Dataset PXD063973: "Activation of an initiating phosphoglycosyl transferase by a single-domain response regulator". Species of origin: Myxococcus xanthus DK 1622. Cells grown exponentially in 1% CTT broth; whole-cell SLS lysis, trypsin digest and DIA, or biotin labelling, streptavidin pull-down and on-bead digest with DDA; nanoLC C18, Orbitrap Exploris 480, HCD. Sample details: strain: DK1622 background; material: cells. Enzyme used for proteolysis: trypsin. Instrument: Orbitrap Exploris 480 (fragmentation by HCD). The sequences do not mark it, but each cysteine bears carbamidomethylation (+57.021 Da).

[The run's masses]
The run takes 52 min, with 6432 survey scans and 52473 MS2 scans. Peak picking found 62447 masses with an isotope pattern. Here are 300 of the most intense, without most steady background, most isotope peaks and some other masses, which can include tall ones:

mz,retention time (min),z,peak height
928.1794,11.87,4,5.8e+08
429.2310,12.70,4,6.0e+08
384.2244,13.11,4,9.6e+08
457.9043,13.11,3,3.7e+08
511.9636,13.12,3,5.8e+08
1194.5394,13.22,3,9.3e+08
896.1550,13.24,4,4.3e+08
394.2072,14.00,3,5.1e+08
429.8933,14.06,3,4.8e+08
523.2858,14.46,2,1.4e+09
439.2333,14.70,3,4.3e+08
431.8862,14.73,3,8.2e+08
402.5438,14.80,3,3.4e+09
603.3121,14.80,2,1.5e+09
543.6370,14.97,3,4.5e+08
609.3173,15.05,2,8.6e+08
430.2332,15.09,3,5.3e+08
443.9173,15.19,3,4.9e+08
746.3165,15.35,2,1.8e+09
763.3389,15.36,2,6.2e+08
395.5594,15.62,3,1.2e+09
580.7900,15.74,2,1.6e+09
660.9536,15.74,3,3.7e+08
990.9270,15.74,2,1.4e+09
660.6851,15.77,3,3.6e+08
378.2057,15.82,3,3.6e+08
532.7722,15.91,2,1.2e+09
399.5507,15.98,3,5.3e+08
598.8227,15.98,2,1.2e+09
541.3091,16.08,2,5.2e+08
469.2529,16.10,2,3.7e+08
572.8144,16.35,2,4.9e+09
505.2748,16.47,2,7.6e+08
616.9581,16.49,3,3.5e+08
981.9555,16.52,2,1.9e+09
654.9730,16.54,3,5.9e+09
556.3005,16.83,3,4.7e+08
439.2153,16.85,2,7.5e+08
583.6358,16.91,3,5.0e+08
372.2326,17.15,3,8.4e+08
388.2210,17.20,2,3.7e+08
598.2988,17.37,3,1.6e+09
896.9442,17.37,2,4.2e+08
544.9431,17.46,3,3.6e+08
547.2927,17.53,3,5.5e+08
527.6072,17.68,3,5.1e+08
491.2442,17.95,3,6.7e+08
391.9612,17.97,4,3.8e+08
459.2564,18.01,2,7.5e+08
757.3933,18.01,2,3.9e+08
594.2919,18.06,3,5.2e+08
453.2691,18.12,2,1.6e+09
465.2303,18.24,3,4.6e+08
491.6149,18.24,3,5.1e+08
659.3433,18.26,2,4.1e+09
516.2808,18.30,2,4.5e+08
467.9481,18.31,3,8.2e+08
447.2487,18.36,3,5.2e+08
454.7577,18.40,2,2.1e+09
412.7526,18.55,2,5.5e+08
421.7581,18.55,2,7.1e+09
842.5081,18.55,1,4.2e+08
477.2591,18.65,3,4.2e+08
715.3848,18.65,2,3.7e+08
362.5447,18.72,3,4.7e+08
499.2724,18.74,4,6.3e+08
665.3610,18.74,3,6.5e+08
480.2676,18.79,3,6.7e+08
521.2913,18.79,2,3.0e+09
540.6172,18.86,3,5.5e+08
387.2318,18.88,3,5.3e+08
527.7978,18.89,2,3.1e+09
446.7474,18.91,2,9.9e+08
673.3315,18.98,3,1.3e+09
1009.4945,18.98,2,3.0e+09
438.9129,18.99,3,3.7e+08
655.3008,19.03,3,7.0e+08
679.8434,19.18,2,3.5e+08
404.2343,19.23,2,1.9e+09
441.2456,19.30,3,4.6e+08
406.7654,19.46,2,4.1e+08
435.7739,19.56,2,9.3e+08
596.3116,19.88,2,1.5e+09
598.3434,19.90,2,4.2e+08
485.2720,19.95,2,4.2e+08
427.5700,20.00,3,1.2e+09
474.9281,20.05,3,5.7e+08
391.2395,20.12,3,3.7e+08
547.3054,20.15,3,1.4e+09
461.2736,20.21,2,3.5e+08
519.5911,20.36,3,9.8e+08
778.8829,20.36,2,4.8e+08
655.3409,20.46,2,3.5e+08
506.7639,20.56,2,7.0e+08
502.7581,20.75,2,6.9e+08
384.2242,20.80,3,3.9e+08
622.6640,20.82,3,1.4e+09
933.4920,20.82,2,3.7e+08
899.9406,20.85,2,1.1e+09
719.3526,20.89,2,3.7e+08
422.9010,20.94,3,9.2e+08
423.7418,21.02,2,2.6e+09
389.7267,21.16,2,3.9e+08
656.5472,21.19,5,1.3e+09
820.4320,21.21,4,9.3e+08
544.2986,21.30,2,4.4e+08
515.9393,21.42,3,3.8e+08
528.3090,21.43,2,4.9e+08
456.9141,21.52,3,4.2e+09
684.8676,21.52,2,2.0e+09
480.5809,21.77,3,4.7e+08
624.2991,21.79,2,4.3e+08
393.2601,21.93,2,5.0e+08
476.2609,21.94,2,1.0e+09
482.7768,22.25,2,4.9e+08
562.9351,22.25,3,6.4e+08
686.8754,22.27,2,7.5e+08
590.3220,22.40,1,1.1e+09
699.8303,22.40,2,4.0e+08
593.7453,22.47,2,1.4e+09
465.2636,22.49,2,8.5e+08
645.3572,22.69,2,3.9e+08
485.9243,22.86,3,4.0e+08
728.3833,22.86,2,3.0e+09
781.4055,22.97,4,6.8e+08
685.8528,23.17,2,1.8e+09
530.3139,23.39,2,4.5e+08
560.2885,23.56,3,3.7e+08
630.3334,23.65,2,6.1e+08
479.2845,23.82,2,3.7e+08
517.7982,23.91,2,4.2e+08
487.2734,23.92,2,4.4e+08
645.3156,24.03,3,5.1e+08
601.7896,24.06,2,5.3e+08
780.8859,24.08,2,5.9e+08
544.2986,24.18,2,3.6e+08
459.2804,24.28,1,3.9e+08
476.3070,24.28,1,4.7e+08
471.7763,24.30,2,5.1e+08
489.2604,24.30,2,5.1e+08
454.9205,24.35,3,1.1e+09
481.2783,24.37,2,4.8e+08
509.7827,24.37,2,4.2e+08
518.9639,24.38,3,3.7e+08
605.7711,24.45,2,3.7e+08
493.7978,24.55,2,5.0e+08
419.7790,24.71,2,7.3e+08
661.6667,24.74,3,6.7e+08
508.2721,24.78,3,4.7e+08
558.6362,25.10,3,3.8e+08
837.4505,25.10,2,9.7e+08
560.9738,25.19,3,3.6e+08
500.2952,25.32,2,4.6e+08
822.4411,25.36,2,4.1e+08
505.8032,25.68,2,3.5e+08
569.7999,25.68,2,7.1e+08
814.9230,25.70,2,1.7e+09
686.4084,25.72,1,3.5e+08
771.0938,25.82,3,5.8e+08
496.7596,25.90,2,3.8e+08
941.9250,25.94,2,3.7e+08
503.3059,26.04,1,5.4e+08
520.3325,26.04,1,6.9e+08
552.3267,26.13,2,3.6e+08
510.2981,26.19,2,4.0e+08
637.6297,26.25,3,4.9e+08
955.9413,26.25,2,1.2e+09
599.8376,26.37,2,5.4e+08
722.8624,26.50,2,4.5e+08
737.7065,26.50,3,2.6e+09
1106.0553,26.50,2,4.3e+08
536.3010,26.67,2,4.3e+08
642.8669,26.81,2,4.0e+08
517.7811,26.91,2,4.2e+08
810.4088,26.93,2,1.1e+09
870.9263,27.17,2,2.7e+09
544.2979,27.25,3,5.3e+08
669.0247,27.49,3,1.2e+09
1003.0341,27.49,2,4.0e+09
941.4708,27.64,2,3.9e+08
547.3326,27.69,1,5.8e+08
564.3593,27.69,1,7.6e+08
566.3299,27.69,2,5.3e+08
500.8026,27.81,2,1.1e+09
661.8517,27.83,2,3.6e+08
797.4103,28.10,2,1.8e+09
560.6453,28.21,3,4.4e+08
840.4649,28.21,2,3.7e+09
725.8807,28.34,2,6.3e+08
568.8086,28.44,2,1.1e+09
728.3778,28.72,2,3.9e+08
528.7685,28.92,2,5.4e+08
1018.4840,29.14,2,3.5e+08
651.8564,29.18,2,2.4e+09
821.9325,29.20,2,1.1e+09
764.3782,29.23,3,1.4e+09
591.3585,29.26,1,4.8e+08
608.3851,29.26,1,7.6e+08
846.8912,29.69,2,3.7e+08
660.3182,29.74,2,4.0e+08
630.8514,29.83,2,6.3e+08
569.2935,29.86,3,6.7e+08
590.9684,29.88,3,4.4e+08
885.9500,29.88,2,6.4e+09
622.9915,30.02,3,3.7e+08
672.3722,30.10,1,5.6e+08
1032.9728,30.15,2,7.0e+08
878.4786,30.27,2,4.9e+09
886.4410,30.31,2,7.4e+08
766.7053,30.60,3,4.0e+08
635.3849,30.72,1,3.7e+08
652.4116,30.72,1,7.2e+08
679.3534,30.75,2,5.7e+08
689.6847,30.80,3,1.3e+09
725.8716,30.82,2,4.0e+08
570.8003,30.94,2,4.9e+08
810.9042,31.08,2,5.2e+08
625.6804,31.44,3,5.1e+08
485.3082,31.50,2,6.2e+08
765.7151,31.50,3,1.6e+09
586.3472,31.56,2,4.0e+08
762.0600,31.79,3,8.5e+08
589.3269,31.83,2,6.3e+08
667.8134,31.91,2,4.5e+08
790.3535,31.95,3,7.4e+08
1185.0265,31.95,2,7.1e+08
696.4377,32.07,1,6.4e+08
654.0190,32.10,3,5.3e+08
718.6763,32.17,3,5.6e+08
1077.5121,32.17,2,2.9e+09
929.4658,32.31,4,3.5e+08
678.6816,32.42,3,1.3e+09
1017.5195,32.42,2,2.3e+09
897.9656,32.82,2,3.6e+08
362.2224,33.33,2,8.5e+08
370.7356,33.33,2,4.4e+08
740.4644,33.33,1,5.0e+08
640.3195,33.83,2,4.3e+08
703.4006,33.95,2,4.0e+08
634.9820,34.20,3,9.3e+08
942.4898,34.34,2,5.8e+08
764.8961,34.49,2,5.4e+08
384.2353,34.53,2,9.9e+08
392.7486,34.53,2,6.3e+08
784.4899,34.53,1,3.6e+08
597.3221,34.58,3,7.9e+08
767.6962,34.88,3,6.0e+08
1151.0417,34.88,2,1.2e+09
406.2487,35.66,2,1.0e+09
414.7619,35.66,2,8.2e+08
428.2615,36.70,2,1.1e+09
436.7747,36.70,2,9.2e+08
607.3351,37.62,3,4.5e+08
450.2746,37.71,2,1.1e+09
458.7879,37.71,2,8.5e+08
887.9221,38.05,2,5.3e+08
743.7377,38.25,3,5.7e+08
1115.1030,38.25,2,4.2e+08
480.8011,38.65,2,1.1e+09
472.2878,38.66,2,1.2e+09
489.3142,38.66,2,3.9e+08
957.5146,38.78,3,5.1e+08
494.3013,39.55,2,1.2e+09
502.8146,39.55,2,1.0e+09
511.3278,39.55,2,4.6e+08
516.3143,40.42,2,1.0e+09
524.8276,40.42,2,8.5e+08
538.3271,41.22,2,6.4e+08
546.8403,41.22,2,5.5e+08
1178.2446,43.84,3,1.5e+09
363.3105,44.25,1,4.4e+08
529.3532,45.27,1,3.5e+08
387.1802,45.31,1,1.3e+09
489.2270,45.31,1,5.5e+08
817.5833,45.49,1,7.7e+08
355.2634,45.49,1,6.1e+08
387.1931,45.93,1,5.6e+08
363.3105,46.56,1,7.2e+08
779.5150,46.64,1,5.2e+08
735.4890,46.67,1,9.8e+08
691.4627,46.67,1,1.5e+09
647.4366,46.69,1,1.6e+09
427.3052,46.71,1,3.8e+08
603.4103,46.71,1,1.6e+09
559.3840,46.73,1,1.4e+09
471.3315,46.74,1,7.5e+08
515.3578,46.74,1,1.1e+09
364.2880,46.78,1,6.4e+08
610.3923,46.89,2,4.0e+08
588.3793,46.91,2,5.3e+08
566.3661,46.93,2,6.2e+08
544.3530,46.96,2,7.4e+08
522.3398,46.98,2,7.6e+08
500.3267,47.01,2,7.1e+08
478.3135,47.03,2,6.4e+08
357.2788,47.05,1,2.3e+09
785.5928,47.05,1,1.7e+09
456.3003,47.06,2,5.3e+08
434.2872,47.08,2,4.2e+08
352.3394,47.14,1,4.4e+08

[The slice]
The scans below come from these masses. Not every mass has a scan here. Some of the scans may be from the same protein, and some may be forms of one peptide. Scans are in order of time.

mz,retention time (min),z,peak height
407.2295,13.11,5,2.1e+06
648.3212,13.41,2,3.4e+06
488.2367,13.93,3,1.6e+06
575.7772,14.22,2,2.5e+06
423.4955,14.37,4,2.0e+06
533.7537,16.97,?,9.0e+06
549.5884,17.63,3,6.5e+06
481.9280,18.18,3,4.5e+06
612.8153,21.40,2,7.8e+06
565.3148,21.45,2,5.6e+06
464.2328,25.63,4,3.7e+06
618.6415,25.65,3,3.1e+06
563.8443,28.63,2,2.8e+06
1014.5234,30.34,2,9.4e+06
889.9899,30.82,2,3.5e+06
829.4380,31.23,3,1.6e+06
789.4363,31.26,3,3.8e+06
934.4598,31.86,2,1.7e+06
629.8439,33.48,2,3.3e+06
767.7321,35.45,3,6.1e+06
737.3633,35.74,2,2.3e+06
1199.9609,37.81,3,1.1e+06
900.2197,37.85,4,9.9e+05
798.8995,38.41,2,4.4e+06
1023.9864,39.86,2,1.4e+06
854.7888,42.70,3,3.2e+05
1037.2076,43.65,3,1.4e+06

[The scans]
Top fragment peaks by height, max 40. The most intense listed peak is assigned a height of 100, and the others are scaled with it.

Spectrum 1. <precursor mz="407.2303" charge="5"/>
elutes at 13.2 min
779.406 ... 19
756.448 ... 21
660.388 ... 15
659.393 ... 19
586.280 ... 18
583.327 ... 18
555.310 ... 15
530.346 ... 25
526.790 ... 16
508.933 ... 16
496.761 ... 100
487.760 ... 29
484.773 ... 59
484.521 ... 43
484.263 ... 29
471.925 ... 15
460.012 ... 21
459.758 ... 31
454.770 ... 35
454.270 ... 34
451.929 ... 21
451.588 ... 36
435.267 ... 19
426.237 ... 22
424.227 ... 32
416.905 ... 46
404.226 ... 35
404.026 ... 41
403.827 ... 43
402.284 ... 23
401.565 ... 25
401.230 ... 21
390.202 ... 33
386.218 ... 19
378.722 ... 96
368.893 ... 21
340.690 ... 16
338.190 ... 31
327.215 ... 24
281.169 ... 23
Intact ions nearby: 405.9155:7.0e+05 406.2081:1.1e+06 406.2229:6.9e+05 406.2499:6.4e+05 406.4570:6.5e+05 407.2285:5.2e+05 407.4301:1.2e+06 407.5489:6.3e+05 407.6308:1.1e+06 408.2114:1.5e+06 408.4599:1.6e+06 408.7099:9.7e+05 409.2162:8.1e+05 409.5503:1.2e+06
Match: no reliable match

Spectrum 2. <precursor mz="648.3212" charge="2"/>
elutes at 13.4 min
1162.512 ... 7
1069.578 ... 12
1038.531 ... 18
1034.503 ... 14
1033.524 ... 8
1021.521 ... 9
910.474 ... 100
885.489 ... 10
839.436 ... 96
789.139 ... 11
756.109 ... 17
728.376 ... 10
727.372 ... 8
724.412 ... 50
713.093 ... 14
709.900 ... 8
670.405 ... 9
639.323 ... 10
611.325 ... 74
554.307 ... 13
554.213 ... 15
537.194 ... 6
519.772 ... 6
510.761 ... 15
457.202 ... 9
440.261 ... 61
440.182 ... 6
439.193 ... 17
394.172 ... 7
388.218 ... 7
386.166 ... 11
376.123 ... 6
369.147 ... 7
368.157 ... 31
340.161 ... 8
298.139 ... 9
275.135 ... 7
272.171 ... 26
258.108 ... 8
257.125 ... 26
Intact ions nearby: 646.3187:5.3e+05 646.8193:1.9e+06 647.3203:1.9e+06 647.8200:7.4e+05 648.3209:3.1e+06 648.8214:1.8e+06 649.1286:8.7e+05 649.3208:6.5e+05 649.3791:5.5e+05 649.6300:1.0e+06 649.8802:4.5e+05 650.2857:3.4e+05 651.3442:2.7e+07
Match: EGAQADLGNPAPR
Posterior probability: 0.99
From: Patatin-like phospholipase family protein (MXAN_3780, Q1D5W1)
Ions assigned: int(GAQ) at 257.125, b3 at 258.108, y2 at 272.171, int(GNPA) at 340.161, b4-H2O at 368.157, b4 at 386.166, b5-H2O at 439.193, b5-NH3 at 440.182, y4 at 440.261, b5 at 457.202, y10-H2O^2 at 510.761, y10^2 at 519.772, y5 at 554.307, y6 at 611.325, y7 at 724.412, y8 at 839.436, y9 at 910.474, y10 at 1038.531

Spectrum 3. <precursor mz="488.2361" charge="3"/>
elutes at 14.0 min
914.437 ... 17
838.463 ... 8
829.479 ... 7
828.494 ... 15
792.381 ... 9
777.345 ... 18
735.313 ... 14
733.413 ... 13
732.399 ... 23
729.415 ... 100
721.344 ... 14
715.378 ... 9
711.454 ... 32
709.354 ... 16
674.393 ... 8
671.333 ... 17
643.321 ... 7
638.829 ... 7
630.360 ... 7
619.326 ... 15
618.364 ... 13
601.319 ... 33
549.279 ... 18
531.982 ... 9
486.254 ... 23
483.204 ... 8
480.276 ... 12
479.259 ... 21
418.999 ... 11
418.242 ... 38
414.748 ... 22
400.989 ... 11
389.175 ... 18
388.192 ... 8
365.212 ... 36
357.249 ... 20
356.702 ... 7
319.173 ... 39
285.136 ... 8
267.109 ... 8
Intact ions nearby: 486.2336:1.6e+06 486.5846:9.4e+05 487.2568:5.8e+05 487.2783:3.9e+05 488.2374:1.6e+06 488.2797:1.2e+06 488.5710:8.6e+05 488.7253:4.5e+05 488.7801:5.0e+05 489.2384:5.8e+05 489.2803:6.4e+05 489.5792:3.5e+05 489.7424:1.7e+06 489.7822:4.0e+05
Match: GEGAKEVAGDMVSGR
Posterior probability: 0.90
From: Uncharacterized protein (MXAN_6445, Q1CYF4)
Ions assigned: y3 at 319.173, y4 at 418.242, y5 at 549.279, y12-H2O^2 at 601.319, y13^2 at 638.829, b7 at 671.333, y7 at 721.344, y8 at 792.381, b10 at 914.437

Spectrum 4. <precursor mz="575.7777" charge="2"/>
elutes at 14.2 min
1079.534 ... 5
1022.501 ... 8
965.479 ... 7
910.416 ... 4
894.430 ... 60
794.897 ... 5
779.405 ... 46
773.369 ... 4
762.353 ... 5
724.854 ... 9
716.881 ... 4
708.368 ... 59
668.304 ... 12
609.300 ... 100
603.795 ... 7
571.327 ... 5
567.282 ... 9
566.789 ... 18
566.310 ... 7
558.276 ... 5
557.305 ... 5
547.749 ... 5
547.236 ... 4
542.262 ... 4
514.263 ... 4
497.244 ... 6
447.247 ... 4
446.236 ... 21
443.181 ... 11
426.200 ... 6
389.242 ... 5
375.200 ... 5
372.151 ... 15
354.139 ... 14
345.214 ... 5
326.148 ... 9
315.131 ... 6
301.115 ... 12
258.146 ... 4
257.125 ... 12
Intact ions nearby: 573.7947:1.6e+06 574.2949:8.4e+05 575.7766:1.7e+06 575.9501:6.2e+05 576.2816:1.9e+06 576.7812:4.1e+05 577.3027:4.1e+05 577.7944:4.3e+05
Match: AGGADAVYAEAR
Posterior probability: 0.99
From: Ferredoxin-related protein (MXAN_2724, Q1D8T2)
Ions assigned: b4 at 257.125, int(GGAD) at 301.115, int(GADA) at 315.131, b5-H2O at 354.139, b5 at 372.151, y3 at 375.200, y4 at 446.236, a7 at 514.263, b7 at 542.262, y5 at 609.300, y6 at 708.368, y7 at 779.405, y8 at 894.430, y9 at 965.479

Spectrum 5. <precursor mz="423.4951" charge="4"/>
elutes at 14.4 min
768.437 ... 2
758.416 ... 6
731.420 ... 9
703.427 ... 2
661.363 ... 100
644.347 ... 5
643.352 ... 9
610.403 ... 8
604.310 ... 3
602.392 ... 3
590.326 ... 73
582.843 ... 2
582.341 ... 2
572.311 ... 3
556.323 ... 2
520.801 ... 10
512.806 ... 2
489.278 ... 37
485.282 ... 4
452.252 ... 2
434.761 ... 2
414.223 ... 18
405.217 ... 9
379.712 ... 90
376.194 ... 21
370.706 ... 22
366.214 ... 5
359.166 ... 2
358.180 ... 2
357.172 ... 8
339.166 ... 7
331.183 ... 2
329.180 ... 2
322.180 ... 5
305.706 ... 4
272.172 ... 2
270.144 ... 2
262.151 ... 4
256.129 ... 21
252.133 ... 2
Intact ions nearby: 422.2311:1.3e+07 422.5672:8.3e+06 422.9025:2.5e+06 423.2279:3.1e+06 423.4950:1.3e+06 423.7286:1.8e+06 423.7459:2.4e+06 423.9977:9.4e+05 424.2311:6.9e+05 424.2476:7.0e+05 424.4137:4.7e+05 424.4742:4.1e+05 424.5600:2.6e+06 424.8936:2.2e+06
Match: TVTHGQGTTVVPLKPR
Posterior probability: 0.60
Competing matches: another sequence or form (prob. 0.40)
From: Ferric siderophore ABC transporter periplasmic ferric siderophore-binding protein (MXAN_0687, Q1DEG8), if the peptide is right
Ions assigned: y2 at 272.172, y5^2 at 305.706, y5 at 610.403

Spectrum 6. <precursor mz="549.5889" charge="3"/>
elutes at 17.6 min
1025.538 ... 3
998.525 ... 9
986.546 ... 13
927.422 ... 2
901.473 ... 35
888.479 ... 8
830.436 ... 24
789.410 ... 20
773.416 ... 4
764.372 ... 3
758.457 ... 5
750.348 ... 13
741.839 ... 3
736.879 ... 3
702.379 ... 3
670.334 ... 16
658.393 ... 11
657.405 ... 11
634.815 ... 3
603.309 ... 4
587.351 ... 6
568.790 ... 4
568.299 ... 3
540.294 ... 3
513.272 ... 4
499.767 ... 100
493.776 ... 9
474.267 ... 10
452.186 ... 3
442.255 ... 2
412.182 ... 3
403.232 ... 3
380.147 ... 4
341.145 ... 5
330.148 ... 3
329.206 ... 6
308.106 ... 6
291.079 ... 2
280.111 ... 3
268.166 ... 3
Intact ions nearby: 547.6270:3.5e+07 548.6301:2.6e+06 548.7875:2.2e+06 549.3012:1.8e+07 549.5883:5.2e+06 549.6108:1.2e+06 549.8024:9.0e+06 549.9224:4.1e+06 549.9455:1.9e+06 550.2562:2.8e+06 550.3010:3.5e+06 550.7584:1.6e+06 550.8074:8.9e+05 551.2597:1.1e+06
Match: FCADQHVSVEEVAR
Posterior probability: 0.99
From: histidine kinase (MXAN_6865, Q1CX91)
Ions assigned: a2 at 280.111, b2 at 308.106, b6^2 at 380.147, int(ADQH) at 452.186, y4 at 474.267, y9^2 at 513.272, y10-H2O^2 at 568.299, y10-NH3^2 at 568.790, y5 at 603.309, y11^2 at 634.815, y12^2 at 670.334, y6 at 702.379, y13-NH3^2 at 741.839, y13^2 at 750.348, y7 at 789.410, y8 at 888.479, y9 at 1025.538
Probably co-isolated: VPAGDALAVER (2+), giving b3 at 268.166, y3 at 403.232, y5 at 587.351, y6 at 658.393, y7 at 773.416, y8 at 830.436, y9 at 901.473, y10 at 998.525

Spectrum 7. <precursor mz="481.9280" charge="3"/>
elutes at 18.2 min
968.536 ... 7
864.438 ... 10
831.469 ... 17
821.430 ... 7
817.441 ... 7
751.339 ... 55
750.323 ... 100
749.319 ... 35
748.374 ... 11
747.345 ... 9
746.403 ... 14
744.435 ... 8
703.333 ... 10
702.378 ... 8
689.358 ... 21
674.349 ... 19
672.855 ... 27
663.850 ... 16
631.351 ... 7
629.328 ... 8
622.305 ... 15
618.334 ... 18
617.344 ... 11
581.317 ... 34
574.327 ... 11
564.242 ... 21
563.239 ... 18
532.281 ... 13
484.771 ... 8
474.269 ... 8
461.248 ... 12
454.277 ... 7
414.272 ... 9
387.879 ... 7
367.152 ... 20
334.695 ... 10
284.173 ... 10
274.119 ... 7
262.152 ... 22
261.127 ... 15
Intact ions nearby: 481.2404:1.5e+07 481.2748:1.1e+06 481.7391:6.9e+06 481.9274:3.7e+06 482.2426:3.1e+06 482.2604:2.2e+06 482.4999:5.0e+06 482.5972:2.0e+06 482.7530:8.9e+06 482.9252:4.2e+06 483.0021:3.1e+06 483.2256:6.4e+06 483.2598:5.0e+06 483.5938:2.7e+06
Match: VGTAFHSLVTQQR
Posterior probability: 0.99
From: Patatin-like phospholipase family protein (MXAN_3780, Q1D5W1)
Ions assigned: y8^2 at 484.771, y4 at 532.281, y5 at 631.351, y12-H2O^2 at 663.850, y12^2 at 672.855, y6 at 744.435, y7 at 831.469, y8 at 968.536

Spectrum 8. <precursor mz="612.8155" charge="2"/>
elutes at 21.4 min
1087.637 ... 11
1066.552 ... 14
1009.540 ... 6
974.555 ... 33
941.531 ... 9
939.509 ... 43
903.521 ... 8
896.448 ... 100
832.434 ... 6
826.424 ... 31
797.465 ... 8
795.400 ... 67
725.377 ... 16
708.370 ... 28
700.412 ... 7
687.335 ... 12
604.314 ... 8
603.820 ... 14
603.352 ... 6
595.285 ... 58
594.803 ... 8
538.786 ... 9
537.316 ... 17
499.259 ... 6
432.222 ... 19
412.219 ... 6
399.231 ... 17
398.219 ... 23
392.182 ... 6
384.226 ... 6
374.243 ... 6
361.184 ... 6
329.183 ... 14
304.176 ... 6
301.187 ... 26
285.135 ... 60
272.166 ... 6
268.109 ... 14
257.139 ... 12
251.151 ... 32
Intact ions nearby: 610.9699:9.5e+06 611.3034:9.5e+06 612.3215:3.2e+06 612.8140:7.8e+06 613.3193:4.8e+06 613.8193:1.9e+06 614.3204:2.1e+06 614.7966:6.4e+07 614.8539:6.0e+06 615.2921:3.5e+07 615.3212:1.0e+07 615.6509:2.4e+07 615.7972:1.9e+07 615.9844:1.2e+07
Match: TGGLTSLYAEGR
Posterior probability: 0.99
From: histidine kinase (MXAN_6865, Q1CX91)
Ions assigned: a4 at 301.187, b4 at 329.183, y3 at 361.184, b5-H2O at 412.219, y4 at 432.222, y5 at 595.285, y6 at 708.370, y7 at 795.400, y8 at 896.448, y9 at 1009.540, y10 at 1066.552
Probably co-isolated: FHLTGMPPAPR (2+), giving b2 at 285.135, b3 at 398.219, y5 at 537.316, y7 at 725.377, y8 at 826.424, y9 at 939.509

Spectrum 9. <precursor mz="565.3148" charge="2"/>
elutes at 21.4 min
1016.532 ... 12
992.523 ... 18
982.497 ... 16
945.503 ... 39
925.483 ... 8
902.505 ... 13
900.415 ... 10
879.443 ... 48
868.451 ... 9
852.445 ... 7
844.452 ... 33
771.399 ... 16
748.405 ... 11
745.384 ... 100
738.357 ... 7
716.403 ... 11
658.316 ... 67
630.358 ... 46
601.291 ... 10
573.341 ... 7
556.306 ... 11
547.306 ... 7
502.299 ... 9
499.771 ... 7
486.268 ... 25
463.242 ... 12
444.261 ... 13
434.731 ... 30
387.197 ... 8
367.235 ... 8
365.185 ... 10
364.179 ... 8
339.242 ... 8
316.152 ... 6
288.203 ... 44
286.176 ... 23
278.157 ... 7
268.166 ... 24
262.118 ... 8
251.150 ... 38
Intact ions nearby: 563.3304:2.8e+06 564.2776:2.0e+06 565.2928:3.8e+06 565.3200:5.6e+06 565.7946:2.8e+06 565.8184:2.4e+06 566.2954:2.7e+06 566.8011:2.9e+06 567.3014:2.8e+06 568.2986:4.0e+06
Match: LATVDGAVDLR
Posterior probability: 0.99
From: DUF2804 domain-containing protein (MXAN_6825, Q1CXD1)
Ions assigned: b3-H2O at 268.166, b3 at 286.176, y2 at 288.203, int(TVD) at 316.152, b4-H2O at 367.235, y10-H2O^2 at 499.771, y4 at 502.299, p-H2O^2 at 556.306, y5 at 573.341, y6 at 630.358, y7 at 745.384, y8 at 844.452, y9 at 945.503, y10 at 1016.532

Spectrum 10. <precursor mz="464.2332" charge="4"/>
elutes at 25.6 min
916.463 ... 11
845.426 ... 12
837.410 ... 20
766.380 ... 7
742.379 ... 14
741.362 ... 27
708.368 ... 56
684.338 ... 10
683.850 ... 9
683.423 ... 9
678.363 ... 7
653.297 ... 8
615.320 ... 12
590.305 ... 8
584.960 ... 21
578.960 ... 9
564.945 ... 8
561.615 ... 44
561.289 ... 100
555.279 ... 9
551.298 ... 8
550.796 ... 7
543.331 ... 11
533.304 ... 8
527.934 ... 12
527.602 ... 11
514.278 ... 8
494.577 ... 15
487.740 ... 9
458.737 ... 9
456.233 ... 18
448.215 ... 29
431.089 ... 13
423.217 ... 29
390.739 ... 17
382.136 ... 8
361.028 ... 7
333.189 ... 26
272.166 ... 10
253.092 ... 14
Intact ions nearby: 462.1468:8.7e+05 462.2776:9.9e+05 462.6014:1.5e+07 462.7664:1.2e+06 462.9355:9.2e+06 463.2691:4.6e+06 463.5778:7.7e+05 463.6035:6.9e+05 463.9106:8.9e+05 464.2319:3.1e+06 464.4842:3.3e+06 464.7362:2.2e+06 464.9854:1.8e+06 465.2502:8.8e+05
Match: TATVDHEALAHFLDSAR
Posterior probability: 0.99
From: 4-oxalocrotonate decarboxylase (MXAN_0925, Q1DDT7)
Ions assigned: int(DH) at 253.092, y3 at 333.189, int(DHE) at 382.136, y7^2 at 423.217, y4 at 448.215, y12^3 at 456.233, y8^2 at 458.737, y13^3 at 494.577, y14^3 at 527.602, y14^3 isotope at 527.934, y10^2 at 550.796, y10^2 isotope at 551.298, y16^3 at 584.960, y11^2 at 615.320, y12^2 at 683.850, y6 at 708.368, y13^2 at 741.362, y7 at 845.426, y8 at 916.463

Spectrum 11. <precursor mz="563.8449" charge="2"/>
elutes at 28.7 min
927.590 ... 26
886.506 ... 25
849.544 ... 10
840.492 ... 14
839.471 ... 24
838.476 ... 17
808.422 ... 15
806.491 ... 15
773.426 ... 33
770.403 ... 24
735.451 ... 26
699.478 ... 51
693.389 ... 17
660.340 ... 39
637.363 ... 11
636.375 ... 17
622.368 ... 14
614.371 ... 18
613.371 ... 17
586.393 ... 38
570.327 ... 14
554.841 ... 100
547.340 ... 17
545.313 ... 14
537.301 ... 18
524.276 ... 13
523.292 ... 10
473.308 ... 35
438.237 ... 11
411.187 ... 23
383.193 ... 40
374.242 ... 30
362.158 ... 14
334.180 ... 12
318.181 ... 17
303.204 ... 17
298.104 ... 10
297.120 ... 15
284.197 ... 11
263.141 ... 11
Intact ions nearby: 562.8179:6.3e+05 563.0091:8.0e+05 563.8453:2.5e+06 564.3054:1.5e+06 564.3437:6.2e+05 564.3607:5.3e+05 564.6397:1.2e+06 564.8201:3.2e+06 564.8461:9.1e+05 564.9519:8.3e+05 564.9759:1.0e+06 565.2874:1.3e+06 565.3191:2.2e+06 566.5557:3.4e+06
Match: QADILIVAVGK
Posterior probability: 0.99
From: Bifunctional protein FolD 1 (folD1, Q1DA76)
Ions assigned: int(IVA) at 284.197, b3-H2O at 297.120, b3-NH3 at 298.104, y3 at 303.204, y4 at 374.242, b4-NH3 at 411.187, y5 at 473.308, b5-H2O at 523.292, b5-NH3 at 524.276, p-H2O^2 at 554.841, y6 at 586.393, b6-H2O at 636.375, b6-NH3 at 637.363, y7 at 699.478, b7-H2O at 735.451, y9 at 927.590

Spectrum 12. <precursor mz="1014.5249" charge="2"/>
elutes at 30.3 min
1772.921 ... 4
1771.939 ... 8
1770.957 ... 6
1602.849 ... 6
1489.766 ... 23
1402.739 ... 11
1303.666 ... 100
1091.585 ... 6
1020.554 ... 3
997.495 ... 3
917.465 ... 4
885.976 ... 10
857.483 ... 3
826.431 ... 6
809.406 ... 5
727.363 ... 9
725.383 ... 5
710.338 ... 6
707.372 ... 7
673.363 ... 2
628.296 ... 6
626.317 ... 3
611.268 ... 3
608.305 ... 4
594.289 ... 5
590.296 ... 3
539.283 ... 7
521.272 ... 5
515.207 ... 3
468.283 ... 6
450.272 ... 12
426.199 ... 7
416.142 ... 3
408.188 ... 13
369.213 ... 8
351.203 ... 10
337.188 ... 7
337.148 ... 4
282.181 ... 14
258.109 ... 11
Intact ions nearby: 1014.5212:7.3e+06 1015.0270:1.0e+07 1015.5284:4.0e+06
Match: EQPALSVPDAYAIQEAGIR
Posterior probability: 0.99
From: 4-oxalocrotonate decarboxylase (MXAN_0925, Q1DDT7)
Ions assigned: b2 at 258.109, int(PAL) at 282.181, b3-H2O at 337.148, int(PALS) at 369.213, b4-H2O at 408.188, b4 at 426.199, int(PALSV) at 468.283, b5-H2O at 521.272, b5 at 539.283, b6-H2O at 608.305, b6 at 626.317, y6 at 673.363, b7-H2O at 707.372, b7 at 725.383, y8 at 857.483, y17^2 at 885.976, y9 at 1020.554, y10 at 1091.585, y12 at 1303.666, y13 at 1402.739, y14 at 1489.766, y15 at 1602.849

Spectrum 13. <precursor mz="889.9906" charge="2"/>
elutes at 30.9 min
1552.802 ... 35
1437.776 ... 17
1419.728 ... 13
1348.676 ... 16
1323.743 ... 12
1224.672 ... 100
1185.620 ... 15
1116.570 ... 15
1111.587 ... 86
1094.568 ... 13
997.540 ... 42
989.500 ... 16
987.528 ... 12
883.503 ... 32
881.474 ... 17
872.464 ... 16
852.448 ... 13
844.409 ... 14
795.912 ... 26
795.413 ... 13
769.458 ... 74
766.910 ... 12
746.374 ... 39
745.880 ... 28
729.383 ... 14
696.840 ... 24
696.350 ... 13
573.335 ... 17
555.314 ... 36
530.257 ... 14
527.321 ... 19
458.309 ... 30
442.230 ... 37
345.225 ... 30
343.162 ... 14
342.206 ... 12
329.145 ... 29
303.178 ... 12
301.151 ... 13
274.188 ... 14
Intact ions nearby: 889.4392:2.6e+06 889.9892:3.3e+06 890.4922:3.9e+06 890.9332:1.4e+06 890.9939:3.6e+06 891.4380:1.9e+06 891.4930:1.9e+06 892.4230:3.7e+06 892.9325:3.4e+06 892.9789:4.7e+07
Match: LIDGGVLNNNPVDLAVR
Posterior probability: 0.99
From: Patatin-like phospholipase family protein (MXAN_3780, Q1D5W1)
Ions assigned: y2 at 274.188, int(DGGV) at 329.145, b3 at 342.206, int(IDGG) at 343.162, y3 at 345.225, y4 at 458.309, a6 at 527.321, b6 at 555.314, y5 at 573.335, y7 at 769.458, p-NH3^2 at 881.474, y8 at 883.503, y9 at 997.540, y10-NH3 at 1094.568, y10 at 1111.587, y11 at 1224.672, y12 at 1323.743, y14 at 1437.776, y15 at 1552.802

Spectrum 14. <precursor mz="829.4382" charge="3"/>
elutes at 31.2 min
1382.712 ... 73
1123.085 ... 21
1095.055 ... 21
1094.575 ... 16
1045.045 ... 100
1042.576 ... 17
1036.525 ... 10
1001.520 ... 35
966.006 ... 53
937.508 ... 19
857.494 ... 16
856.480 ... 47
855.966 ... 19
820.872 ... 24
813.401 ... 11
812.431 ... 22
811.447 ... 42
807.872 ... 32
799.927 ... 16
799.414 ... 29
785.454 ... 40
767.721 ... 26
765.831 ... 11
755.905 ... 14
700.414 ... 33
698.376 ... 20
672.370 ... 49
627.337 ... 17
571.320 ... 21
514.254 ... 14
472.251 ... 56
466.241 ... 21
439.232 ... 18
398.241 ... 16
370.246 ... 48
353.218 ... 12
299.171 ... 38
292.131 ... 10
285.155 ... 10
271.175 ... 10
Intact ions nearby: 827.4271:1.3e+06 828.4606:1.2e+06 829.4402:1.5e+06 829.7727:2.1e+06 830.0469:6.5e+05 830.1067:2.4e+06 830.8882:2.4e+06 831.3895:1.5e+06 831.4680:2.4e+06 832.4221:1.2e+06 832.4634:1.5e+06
Match: AGLGVSAGYLSKPNEWALTVPEAR
Posterior probability: 0.99
From: Patatin-like phospholipase family protein (MXAN_3780, Q1D5W1)
Ions assigned: a4 at 271.175, int(AGY) at 292.131, b4 at 299.171, a5 at 370.246, b5 at 398.241, y4 at 472.251, y5 at 571.320, y6 at 672.370, y13^2 at 755.905, y7 at 785.454, y14^2 at 799.414, y15^2 at 855.966, y8 at 856.480, y16^2 at 937.508, y17^2 at 966.006, y18^2 at 1001.520, y19-NH3^2 at 1036.525, y9 at 1042.576, y19^2 at 1045.045, y20^2 at 1094.575, y21^2 at 1123.085, y12 at 1382.712

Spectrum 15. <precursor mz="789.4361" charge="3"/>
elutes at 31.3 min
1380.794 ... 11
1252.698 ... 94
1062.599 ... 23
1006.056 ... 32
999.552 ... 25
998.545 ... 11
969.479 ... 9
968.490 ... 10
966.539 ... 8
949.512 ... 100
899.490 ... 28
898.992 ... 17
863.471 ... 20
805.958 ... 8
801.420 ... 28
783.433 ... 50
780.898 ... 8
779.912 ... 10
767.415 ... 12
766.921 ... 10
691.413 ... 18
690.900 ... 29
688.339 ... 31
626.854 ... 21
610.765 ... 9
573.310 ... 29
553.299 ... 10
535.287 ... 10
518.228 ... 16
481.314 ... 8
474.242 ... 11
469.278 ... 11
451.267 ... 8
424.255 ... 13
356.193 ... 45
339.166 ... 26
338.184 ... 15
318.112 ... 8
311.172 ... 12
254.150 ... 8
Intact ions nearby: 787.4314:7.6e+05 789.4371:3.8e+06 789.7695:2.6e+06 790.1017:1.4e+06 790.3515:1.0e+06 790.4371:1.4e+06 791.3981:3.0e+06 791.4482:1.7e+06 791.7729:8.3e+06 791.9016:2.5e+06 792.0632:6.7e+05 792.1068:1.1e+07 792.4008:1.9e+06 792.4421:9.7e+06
Match: QNLITADMVKPGVVVIDVGQNR
Posterior probability: 0.99
From: Bifunctional protein FolD 1 (folD1, Q1DA76)
Ions assigned: int(PGV) at 254.150, int(ADM) at 318.112, b3-H2O at 338.184, b3-NH3 at 339.166, b3 at 356.193, b4-H2O at 451.267, b4 at 469.278, y4 at 474.242, b5-NH3 at 553.299, y5 at 573.310, y12^2 at 626.854, y6 at 688.339, y13^2 at 690.900, b15^2 at 783.433, y7 at 801.420, y15^2 at 805.958, y16^2 at 863.471, y17^2 at 898.992, y17^2 isotope at 899.490, y18^2 at 949.512, b19-H2O^2 at 966.539, b9-H2O at 968.490, b9-NH3 at 969.479, y9 at 999.552, y19^2 at 1006.056, y20^2 at 1062.599, y12 at 1252.698, y13 at 1380.794

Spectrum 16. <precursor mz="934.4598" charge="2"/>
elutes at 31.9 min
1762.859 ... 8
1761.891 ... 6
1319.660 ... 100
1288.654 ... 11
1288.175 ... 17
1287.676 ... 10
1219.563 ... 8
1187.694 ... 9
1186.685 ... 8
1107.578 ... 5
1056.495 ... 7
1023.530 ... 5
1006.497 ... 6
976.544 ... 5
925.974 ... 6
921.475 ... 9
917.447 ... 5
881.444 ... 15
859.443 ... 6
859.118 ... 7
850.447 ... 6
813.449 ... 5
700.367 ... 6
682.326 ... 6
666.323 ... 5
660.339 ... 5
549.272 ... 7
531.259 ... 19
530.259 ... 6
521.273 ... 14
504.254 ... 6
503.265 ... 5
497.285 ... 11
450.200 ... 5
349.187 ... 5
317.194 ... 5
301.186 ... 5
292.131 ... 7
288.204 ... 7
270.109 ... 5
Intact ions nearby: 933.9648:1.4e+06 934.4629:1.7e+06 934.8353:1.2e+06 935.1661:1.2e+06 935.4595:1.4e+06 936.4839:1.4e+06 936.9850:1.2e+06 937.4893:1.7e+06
Match: ATYGGVPDSVAALAYDAAR
Posterior probability: 0.90
From: Receptor family ligand-binding protein (MXAN_1151, Q1DD62)
Ions assigned: y3 at 317.194, b5 at 450.200, a6 at 521.273, b6-H2O at 531.259, b6 at 549.272, y13^2 at 660.339, y6 at 666.323, y8 at 850.447, y9 at 921.475, y11 at 1107.578, y13 at 1319.660

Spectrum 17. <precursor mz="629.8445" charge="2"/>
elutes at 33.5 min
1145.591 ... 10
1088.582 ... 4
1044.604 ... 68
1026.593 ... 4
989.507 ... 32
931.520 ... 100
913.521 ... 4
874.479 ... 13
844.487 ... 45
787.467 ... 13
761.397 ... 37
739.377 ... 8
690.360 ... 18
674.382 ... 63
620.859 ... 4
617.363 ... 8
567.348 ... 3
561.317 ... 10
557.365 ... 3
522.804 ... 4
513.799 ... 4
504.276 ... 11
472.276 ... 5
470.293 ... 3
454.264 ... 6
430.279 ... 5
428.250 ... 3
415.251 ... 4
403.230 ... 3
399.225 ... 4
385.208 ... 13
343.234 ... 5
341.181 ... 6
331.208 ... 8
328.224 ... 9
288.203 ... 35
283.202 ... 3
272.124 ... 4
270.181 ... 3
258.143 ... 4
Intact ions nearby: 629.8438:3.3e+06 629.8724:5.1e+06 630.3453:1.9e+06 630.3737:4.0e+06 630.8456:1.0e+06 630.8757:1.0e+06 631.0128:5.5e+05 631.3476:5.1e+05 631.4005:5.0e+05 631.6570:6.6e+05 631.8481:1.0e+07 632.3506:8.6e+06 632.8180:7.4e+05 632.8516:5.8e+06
Match: LGVDLAEMVGVR
Posterior probability: 0.99
From: Patatin-like phospholipase family protein (MXAN_3780, Q1D5W1)
Ions assigned: b3 at 270.181, int(GVD) at 272.124, y3 at 331.208, b4 at 385.208, int(VDLA) at 399.225, y4 at 430.279, y5 at 561.317, y6 at 690.360, y7 at 761.397, y8 at 874.479, y9 at 989.507, y10 at 1088.582, y11 at 1145.591
Probably co-isolated: TLLSGLGITDLR (2+), giving y2 at 288.203, b3 at 328.224, y3 at 403.230, b5 at 472.276, y4 at 504.276, y5 at 617.363, y6 at 674.382, y7 at 787.467, y8 at 844.487, y9 at 931.520, y10 at 1044.604

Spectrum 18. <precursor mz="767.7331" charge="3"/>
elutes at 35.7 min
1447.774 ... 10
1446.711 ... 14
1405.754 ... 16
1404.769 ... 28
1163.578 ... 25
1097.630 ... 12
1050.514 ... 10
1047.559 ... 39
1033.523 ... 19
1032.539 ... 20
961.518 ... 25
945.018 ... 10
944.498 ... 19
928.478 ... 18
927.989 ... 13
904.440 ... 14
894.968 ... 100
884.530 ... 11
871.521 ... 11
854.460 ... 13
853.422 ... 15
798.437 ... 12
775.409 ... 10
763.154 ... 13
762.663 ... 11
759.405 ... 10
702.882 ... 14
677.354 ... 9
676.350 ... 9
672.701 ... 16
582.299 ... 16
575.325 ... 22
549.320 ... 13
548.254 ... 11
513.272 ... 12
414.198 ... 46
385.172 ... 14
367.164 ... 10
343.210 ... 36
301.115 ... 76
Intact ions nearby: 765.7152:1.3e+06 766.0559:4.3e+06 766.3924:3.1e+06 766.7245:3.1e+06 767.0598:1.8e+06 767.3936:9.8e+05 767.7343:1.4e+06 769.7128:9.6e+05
Match: DNALVPEGTPFLPLHIEDPAR
Posterior probability: 0.90
From: Patatin-like phospholipase family protein (MXAN_3780, Q1D5W1)
Ions assigned: b3 at 301.115, y3 at 343.210, int(PEGT) at 385.172, b4 at 414.198, b5 at 513.272, y12^2 at 702.882, y16^2 at 894.968, y17^2 at 944.498, y9 at 1047.559, y12 at 1404.769

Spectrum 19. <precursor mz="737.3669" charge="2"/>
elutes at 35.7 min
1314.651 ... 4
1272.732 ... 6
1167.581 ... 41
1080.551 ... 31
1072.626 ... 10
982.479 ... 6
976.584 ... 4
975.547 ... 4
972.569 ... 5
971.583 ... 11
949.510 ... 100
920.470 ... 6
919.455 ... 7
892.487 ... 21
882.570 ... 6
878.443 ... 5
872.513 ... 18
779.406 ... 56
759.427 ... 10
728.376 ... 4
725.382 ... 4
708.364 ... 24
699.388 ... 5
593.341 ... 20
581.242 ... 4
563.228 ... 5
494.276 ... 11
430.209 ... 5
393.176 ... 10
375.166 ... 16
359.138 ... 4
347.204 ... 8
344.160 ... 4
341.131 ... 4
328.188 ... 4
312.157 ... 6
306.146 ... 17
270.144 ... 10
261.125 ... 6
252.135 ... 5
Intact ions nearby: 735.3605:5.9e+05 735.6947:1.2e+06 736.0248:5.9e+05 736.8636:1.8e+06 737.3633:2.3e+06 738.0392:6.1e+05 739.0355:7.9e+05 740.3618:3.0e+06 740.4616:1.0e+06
Match: SAFSMGLADVFTAR picked at isotope +1
Posterior probability: 0.99
From: Receptor family ligand-binding protein (MXAN_1151, Q1DD62)
Ions assigned: b3 at 306.146, y3 at 347.204, b4-H2O at 375.166, b4 at 393.176, y4 at 494.276, b6-H2O at 563.228, b6 at 581.242, y5 at 593.341, y6 at 708.364, y7 at 779.406, y8 at 892.487, y9 at 949.510, y10 at 1080.551, y11 at 1167.581, y12 at 1314.651

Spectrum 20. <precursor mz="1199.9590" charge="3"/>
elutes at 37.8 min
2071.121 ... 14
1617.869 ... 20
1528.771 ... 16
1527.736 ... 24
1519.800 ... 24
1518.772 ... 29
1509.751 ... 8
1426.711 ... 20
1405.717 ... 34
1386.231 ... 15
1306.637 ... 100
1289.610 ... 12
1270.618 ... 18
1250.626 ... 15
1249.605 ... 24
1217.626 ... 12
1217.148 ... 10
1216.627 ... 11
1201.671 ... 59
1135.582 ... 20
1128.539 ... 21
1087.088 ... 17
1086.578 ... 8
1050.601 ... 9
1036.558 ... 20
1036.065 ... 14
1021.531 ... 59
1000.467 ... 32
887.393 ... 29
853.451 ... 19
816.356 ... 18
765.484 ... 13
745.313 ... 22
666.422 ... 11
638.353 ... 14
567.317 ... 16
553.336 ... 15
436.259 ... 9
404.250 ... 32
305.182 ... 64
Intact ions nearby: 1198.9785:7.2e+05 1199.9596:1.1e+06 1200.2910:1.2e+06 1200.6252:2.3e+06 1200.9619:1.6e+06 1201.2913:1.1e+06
Match: AEMAQDVAALQAAGVTPGLSVVLVGNNPASQAYVASK
Posterior probability: 0.99
From: Bifunctional protein FolD 1 (folD1, Q1DA76)
Ions assigned: y3 at 305.182, y4 at 404.250, int(PGLSVV) at 553.336, y5 at 567.317, y6 at 638.353, b7 at 745.313, b8 at 816.356, y8 at 853.451, b9 at 887.393, b10 at 1000.467, y10 at 1021.531, y21^2 at 1036.065, y21^2 isotope at 1036.558, y22^2 at 1086.578, y22^2 isotope at 1087.088, b11 at 1128.539, y11 at 1135.582, y12 at 1249.605, b13 at 1270.618, y13-NH3 at 1289.610, y13 at 1306.637, y14 at 1405.717, b15 at 1426.711, b16-H2O at 1509.751, y15 at 1518.772, b16 at 1527.736, y16 at 1617.869, y21 at 2071.121

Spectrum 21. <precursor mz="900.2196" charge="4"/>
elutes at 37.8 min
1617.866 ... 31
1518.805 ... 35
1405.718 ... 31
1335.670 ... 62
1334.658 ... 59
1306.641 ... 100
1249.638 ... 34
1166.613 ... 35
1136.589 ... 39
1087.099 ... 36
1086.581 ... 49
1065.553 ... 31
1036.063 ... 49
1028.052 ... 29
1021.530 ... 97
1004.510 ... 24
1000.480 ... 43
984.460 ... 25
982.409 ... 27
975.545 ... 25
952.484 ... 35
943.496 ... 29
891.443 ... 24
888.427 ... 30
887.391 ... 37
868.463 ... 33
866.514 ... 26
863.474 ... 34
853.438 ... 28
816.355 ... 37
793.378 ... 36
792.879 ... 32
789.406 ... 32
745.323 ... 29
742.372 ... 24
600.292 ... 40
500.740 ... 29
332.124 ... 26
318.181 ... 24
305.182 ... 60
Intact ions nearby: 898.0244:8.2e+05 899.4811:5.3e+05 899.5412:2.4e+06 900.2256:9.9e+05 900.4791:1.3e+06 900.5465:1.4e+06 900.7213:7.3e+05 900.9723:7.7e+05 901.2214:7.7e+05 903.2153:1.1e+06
Same neutral mass as scan 20, at another charge and at about the same time. Recurring here: that scan's y8, y10, y13, y14, y15, y16, y21^2 and y22^2.
Match: AEMAQDVAALQAAGVTPGLSVVLVGNNPASQAYVASK
Posterior probability: 0.90
From: Bifunctional protein FolD 1 (folD1, Q1DA76)
Ions assigned: y3 at 305.182, b3 at 332.124, b7 at 745.323, b8 at 816.355, y8 at 853.438, b9 at 887.391, b10 at 1000.480, y10-NH3 at 1004.510, y10 at 1021.530, y21^2 at 1036.063, y22^2 at 1086.581, y12 at 1249.638, y13 at 1306.641, y14 at 1405.718, y15 at 1518.805, y16 at 1617.866

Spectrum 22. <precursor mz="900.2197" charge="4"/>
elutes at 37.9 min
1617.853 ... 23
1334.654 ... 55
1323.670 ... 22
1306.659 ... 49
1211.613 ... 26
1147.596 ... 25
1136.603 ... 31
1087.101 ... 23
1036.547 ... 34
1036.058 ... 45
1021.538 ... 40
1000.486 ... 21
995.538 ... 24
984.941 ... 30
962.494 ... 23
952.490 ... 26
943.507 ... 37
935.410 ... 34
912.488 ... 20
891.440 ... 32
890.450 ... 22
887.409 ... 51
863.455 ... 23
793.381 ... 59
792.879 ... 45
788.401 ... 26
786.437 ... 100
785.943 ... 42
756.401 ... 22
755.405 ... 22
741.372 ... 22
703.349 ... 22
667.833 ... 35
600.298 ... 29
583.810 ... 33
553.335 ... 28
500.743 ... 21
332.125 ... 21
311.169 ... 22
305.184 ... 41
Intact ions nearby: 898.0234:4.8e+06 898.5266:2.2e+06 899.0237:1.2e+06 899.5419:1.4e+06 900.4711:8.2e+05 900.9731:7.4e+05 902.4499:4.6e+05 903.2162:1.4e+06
Same precursor as scan 21 and at about the same time. The peaks in common include that scan's b3, b9, b10, y3, y10, y13, y16 and y21^2.
Match: AEMAQDVAALQAAGVTPGLSVVLVGNNPASQAYVASK
Posterior probability: 0.90
From: Bifunctional protein FolD 1 (folD1, Q1DA76)
Ions assigned: y3 at 305.184, y6-NH3^2 at 311.169, b3 at 332.125, int(PGLSVV) at 553.335, y14^2 at 703.349, b9 at 887.409, b10 at 1000.486, y10 at 1021.538, y21^2 at 1036.058, y13 at 1306.659, y16 at 1617.853

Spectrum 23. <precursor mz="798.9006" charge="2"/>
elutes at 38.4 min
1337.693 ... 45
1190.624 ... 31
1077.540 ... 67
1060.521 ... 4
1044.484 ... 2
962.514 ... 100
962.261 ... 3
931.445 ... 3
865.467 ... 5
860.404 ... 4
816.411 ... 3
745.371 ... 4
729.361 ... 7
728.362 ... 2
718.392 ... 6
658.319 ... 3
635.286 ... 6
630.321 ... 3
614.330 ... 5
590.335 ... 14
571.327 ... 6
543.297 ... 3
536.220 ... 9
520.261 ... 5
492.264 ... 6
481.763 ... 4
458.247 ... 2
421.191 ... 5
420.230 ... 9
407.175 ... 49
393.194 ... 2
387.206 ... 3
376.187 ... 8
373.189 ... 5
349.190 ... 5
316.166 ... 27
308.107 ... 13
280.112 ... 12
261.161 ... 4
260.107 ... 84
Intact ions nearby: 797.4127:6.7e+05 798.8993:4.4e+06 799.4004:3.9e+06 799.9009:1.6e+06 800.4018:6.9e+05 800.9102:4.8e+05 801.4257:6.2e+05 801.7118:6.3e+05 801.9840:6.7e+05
Match: VCFIDPFQGLAMAK
Posterior probability: 0.99
From: Receptor family ligand-binding protein (MXAN_1151, Q1DD62)
Ions assigned: b2 at 260.107, int(FI) at 261.161, int(CF-CO) at 280.112, int(CF) at 308.107, y3 at 349.190, int(PFQ) at 373.189, int(FID) at 376.187, int(LAMA) at 387.206, b3 at 407.175, y4 at 420.230, int(CFI) at 421.191, y9^2 at 481.763, a4 at 492.264, b4 at 520.261, int(CFID) at 536.220, int(PFQGL) at 543.297, y6 at 590.335, int(PFQGLA) at 614.330, b5 at 635.286, y7 at 718.392, y8 at 865.467, y9 at 962.514, y10-NH3 at 1060.521, y10 at 1077.540, y11 at 1190.624, y12 at 1337.693

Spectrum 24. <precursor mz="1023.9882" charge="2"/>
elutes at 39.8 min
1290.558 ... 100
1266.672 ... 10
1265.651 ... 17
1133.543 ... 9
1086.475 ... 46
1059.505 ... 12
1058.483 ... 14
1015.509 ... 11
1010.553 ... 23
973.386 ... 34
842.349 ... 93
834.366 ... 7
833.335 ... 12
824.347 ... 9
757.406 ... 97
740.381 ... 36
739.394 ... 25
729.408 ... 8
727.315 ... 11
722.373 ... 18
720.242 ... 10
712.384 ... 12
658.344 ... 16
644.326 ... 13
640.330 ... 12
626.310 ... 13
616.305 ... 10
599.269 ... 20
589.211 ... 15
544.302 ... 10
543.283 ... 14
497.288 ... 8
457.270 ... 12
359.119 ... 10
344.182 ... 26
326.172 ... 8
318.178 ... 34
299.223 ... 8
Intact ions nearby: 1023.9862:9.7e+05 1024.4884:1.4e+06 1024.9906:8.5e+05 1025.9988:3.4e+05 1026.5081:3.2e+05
Match: TLELSNVPGVTEDQDMLW
Posterior probability: 0.90
From: DUF2804 domain-containing protein (MXAN_6825, Q1CXD1)
Ions assigned: y2 at 318.178, b3-H2O at 326.172, b3 at 344.182, int(DQD) at 359.119, b4 at 457.270, b5 at 544.302, int(PGVTED) at 599.269, b6-H2O at 640.330, b6 at 658.344, b7-H2O at 739.394, b7-NH3 at 740.381, b7 at 757.406, b10 at 1010.553, y11 at 1290.558

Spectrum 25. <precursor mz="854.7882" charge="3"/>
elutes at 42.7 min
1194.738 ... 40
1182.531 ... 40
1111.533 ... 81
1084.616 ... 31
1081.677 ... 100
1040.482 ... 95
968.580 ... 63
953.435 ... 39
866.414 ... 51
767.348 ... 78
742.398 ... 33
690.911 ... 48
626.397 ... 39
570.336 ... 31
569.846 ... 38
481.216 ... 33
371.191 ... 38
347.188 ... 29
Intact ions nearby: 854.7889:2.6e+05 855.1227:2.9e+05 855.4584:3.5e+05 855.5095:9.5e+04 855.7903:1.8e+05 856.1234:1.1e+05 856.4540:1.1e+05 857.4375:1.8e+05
Match: LITQDKVVAILGEAASSVSMAMAEK
Posterior probability: 0.90
From: Receptor family ligand-binding protein (MXAN_1151, Q1DD62)
Ions assigned: y3 at 347.188, int(LGEA) at 371.191, b12^2 at 626.397, b13^2 at 690.911, y7 at 767.348, y8 at 866.414, y9 at 953.435, b9 at 968.580, y10 at 1040.482, b10 at 1081.677, y11 at 1111.533, y12 at 1182.531, b11 at 1194.738

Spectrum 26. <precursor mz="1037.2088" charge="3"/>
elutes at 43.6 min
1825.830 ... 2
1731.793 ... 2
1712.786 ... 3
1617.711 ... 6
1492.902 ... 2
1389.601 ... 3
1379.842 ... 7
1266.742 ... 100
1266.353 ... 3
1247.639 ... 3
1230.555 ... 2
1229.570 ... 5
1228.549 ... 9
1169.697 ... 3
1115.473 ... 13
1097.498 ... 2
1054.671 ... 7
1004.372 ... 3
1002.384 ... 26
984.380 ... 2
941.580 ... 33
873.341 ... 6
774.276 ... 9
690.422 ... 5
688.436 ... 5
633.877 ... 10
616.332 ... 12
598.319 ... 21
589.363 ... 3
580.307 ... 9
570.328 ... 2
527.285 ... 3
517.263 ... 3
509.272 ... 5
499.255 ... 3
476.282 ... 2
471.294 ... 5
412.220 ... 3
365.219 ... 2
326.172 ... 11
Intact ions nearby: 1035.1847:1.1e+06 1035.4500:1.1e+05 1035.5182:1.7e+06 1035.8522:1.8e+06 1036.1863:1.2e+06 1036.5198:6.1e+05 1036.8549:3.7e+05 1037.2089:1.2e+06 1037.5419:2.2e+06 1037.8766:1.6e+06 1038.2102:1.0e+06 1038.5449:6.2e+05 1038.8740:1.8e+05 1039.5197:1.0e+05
Match: TLSGASVPADGASCDVELLPDLPGVVLTLSR
Posterior probability: 0.90
From: histidine kinase (MXAN_6865, Q1CX91)
Ions assigned: int(LPD) at 326.172, b5-H2O at 412.220, y9^2 at 471.294, y4 at 476.282, b6-H2O at 499.255, b6 at 517.263, y5 at 589.363, b7-H2O at 598.319, b7 at 616.332, y12^2 at 633.877, y6 at 688.436, y13^2 at 690.422, y9 at 941.580, y10 at 1054.671, y11 at 1169.697, y24^2 at 1247.639, y12 at 1266.742, y13 at 1379.842, b15 at 1389.601, y14 at 1492.902, b17 at 1617.711, b18-H2O at 1712.786

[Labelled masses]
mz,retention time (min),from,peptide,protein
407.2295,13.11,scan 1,unlabelled,-
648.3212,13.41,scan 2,EGAQADLGNPAPR,Patatin-like phospholipase family protein (Q1D5W1)
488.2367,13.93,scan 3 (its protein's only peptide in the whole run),GEGAKEVAGDMVSGR,Uncharacterized protein (Q1CYF4) (rests on one peptide)
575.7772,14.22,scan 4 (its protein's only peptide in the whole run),AGGADAVYAEAR,Ferredoxin-related protein (Q1D8T2) (rests on one peptide)
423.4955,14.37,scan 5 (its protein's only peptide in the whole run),TVTHGQGTTVVPLKPR (uncertain),"Ferric siderophore ABC transporter periplasmic ferric siderophore-binding protein (Q1DEG8), if the peptide is right (rests on one peptide)"
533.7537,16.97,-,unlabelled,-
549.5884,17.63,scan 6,FCADQHVSVEEVAR,histidine kinase (Q1CX91)
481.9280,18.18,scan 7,VGTAFHSLVTQQR,Patatin-like phospholipase family protein (Q1D5W1)
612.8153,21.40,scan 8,TGGLTSLYAEGR,histidine kinase (Q1CX91)
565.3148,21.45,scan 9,LATVDGAVDLR,DUF2804 domain-containing protein (Q1CXD1)
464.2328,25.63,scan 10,TATVDHEALAHFLDSAR,4-oxalocrotonate decarboxylase (Q1DDT7)
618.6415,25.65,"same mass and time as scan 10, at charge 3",TATVDHEALAHFLDSAR,4-oxalocrotonate decarboxylase (Q1DDT7)
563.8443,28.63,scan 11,QADILIVAVGK,folD1
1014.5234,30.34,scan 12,EQPALSVPDAYAIQEAGIR,4-oxalocrotonate decarboxylase (Q1DDT7)
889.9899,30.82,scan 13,LIDGGVLNNNPVDLAVR,Patatin-like phospholipase family protein (Q1D5W1)
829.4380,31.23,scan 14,AGLGVSAGYLSKPNEWALTVPEAR,Patatin-like phospholipase family protein (Q1D5W1)
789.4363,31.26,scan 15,QNLITADMVKPGVVVIDVGQNR,folD1
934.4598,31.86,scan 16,ATYGGVPDSVAALAYDAAR,Receptor family ligand-binding protein (Q1DD62)
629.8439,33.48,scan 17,LGVDLAEMVGVR,Patatin-like phospholipase family protein (Q1D5W1)
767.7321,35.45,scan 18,DNALVPEGTPFLPLHIEDPAR,Patatin-like phospholipase family protein (Q1D5W1)
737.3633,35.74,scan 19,SAFSMGLADVFTAR picked at isotope +1,Receptor family ligand-binding protein (Q1DD62)
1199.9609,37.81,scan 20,AEMAQDVAALQAAGVTPGLSVVLVGNNPASQAYVASK,folD1
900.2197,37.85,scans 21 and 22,AEMAQDVAALQAAGVTPGLSVVLVGNNPASQAYVASK,folD1
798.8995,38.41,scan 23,VCFIDPFQGLAMAK,Receptor family ligand-binding protein (Q1DD62)
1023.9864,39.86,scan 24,TLELSNVPGVTEDQDMLW,DUF2804 domain-containing protein (Q1CXD1)
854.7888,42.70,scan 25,LITQDKVVAILGEAASSVSMAMAEK,Receptor family ligand-binding protein (Q1DD62)
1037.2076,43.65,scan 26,TLSGASVPADGASCDVELLPDLPGVVLTLSR,histidine kinase (Q1CX91)

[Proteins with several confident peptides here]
- Scans 2, 7, 13, 14, 17 and 18: 6 peptides of Patatin-like phospholipase family protein (MXAN_3780, Q1D5W1). These scans cover residues 119-139, 183-195, 417-433, 673-685 and 807-842 of its 881 residues.
- Scans 6, 8 and 26: 3 peptides of histidine kinase (MXAN_6865, Q1CX91). These scans cover residues 42-86 and 165-176 of its 631 residues.
- Scans 9 and 24: 2 peptides of DUF2804 domain-containing protein (MXAN_6825, Q1CXD1). These scans cover residues 291-301 and 338-355 of its 355 residues.
- Scans 10 and 12: 2 peptides of 4-oxalocrotonate decarboxylase (MXAN_0925, Q1DDT7). These scans cover residues 2-18 and 30-48 of its 261 residues.
- Scans 11, 15, 20, 21 and 22: 3 peptides of Bifunctional protein FolD 1 (folD1, Q1DA76). These scans cover residues 16-52 and 203-235 of its 292 residues.
- Scans 16, 19, 23 and 25: 4 peptides of Receptor family ligand-binding protein (MXAN_1151, Q1DD62). These scans cover residues 68-92, 120-133, 152-165 and 272-290 of its 354 residues.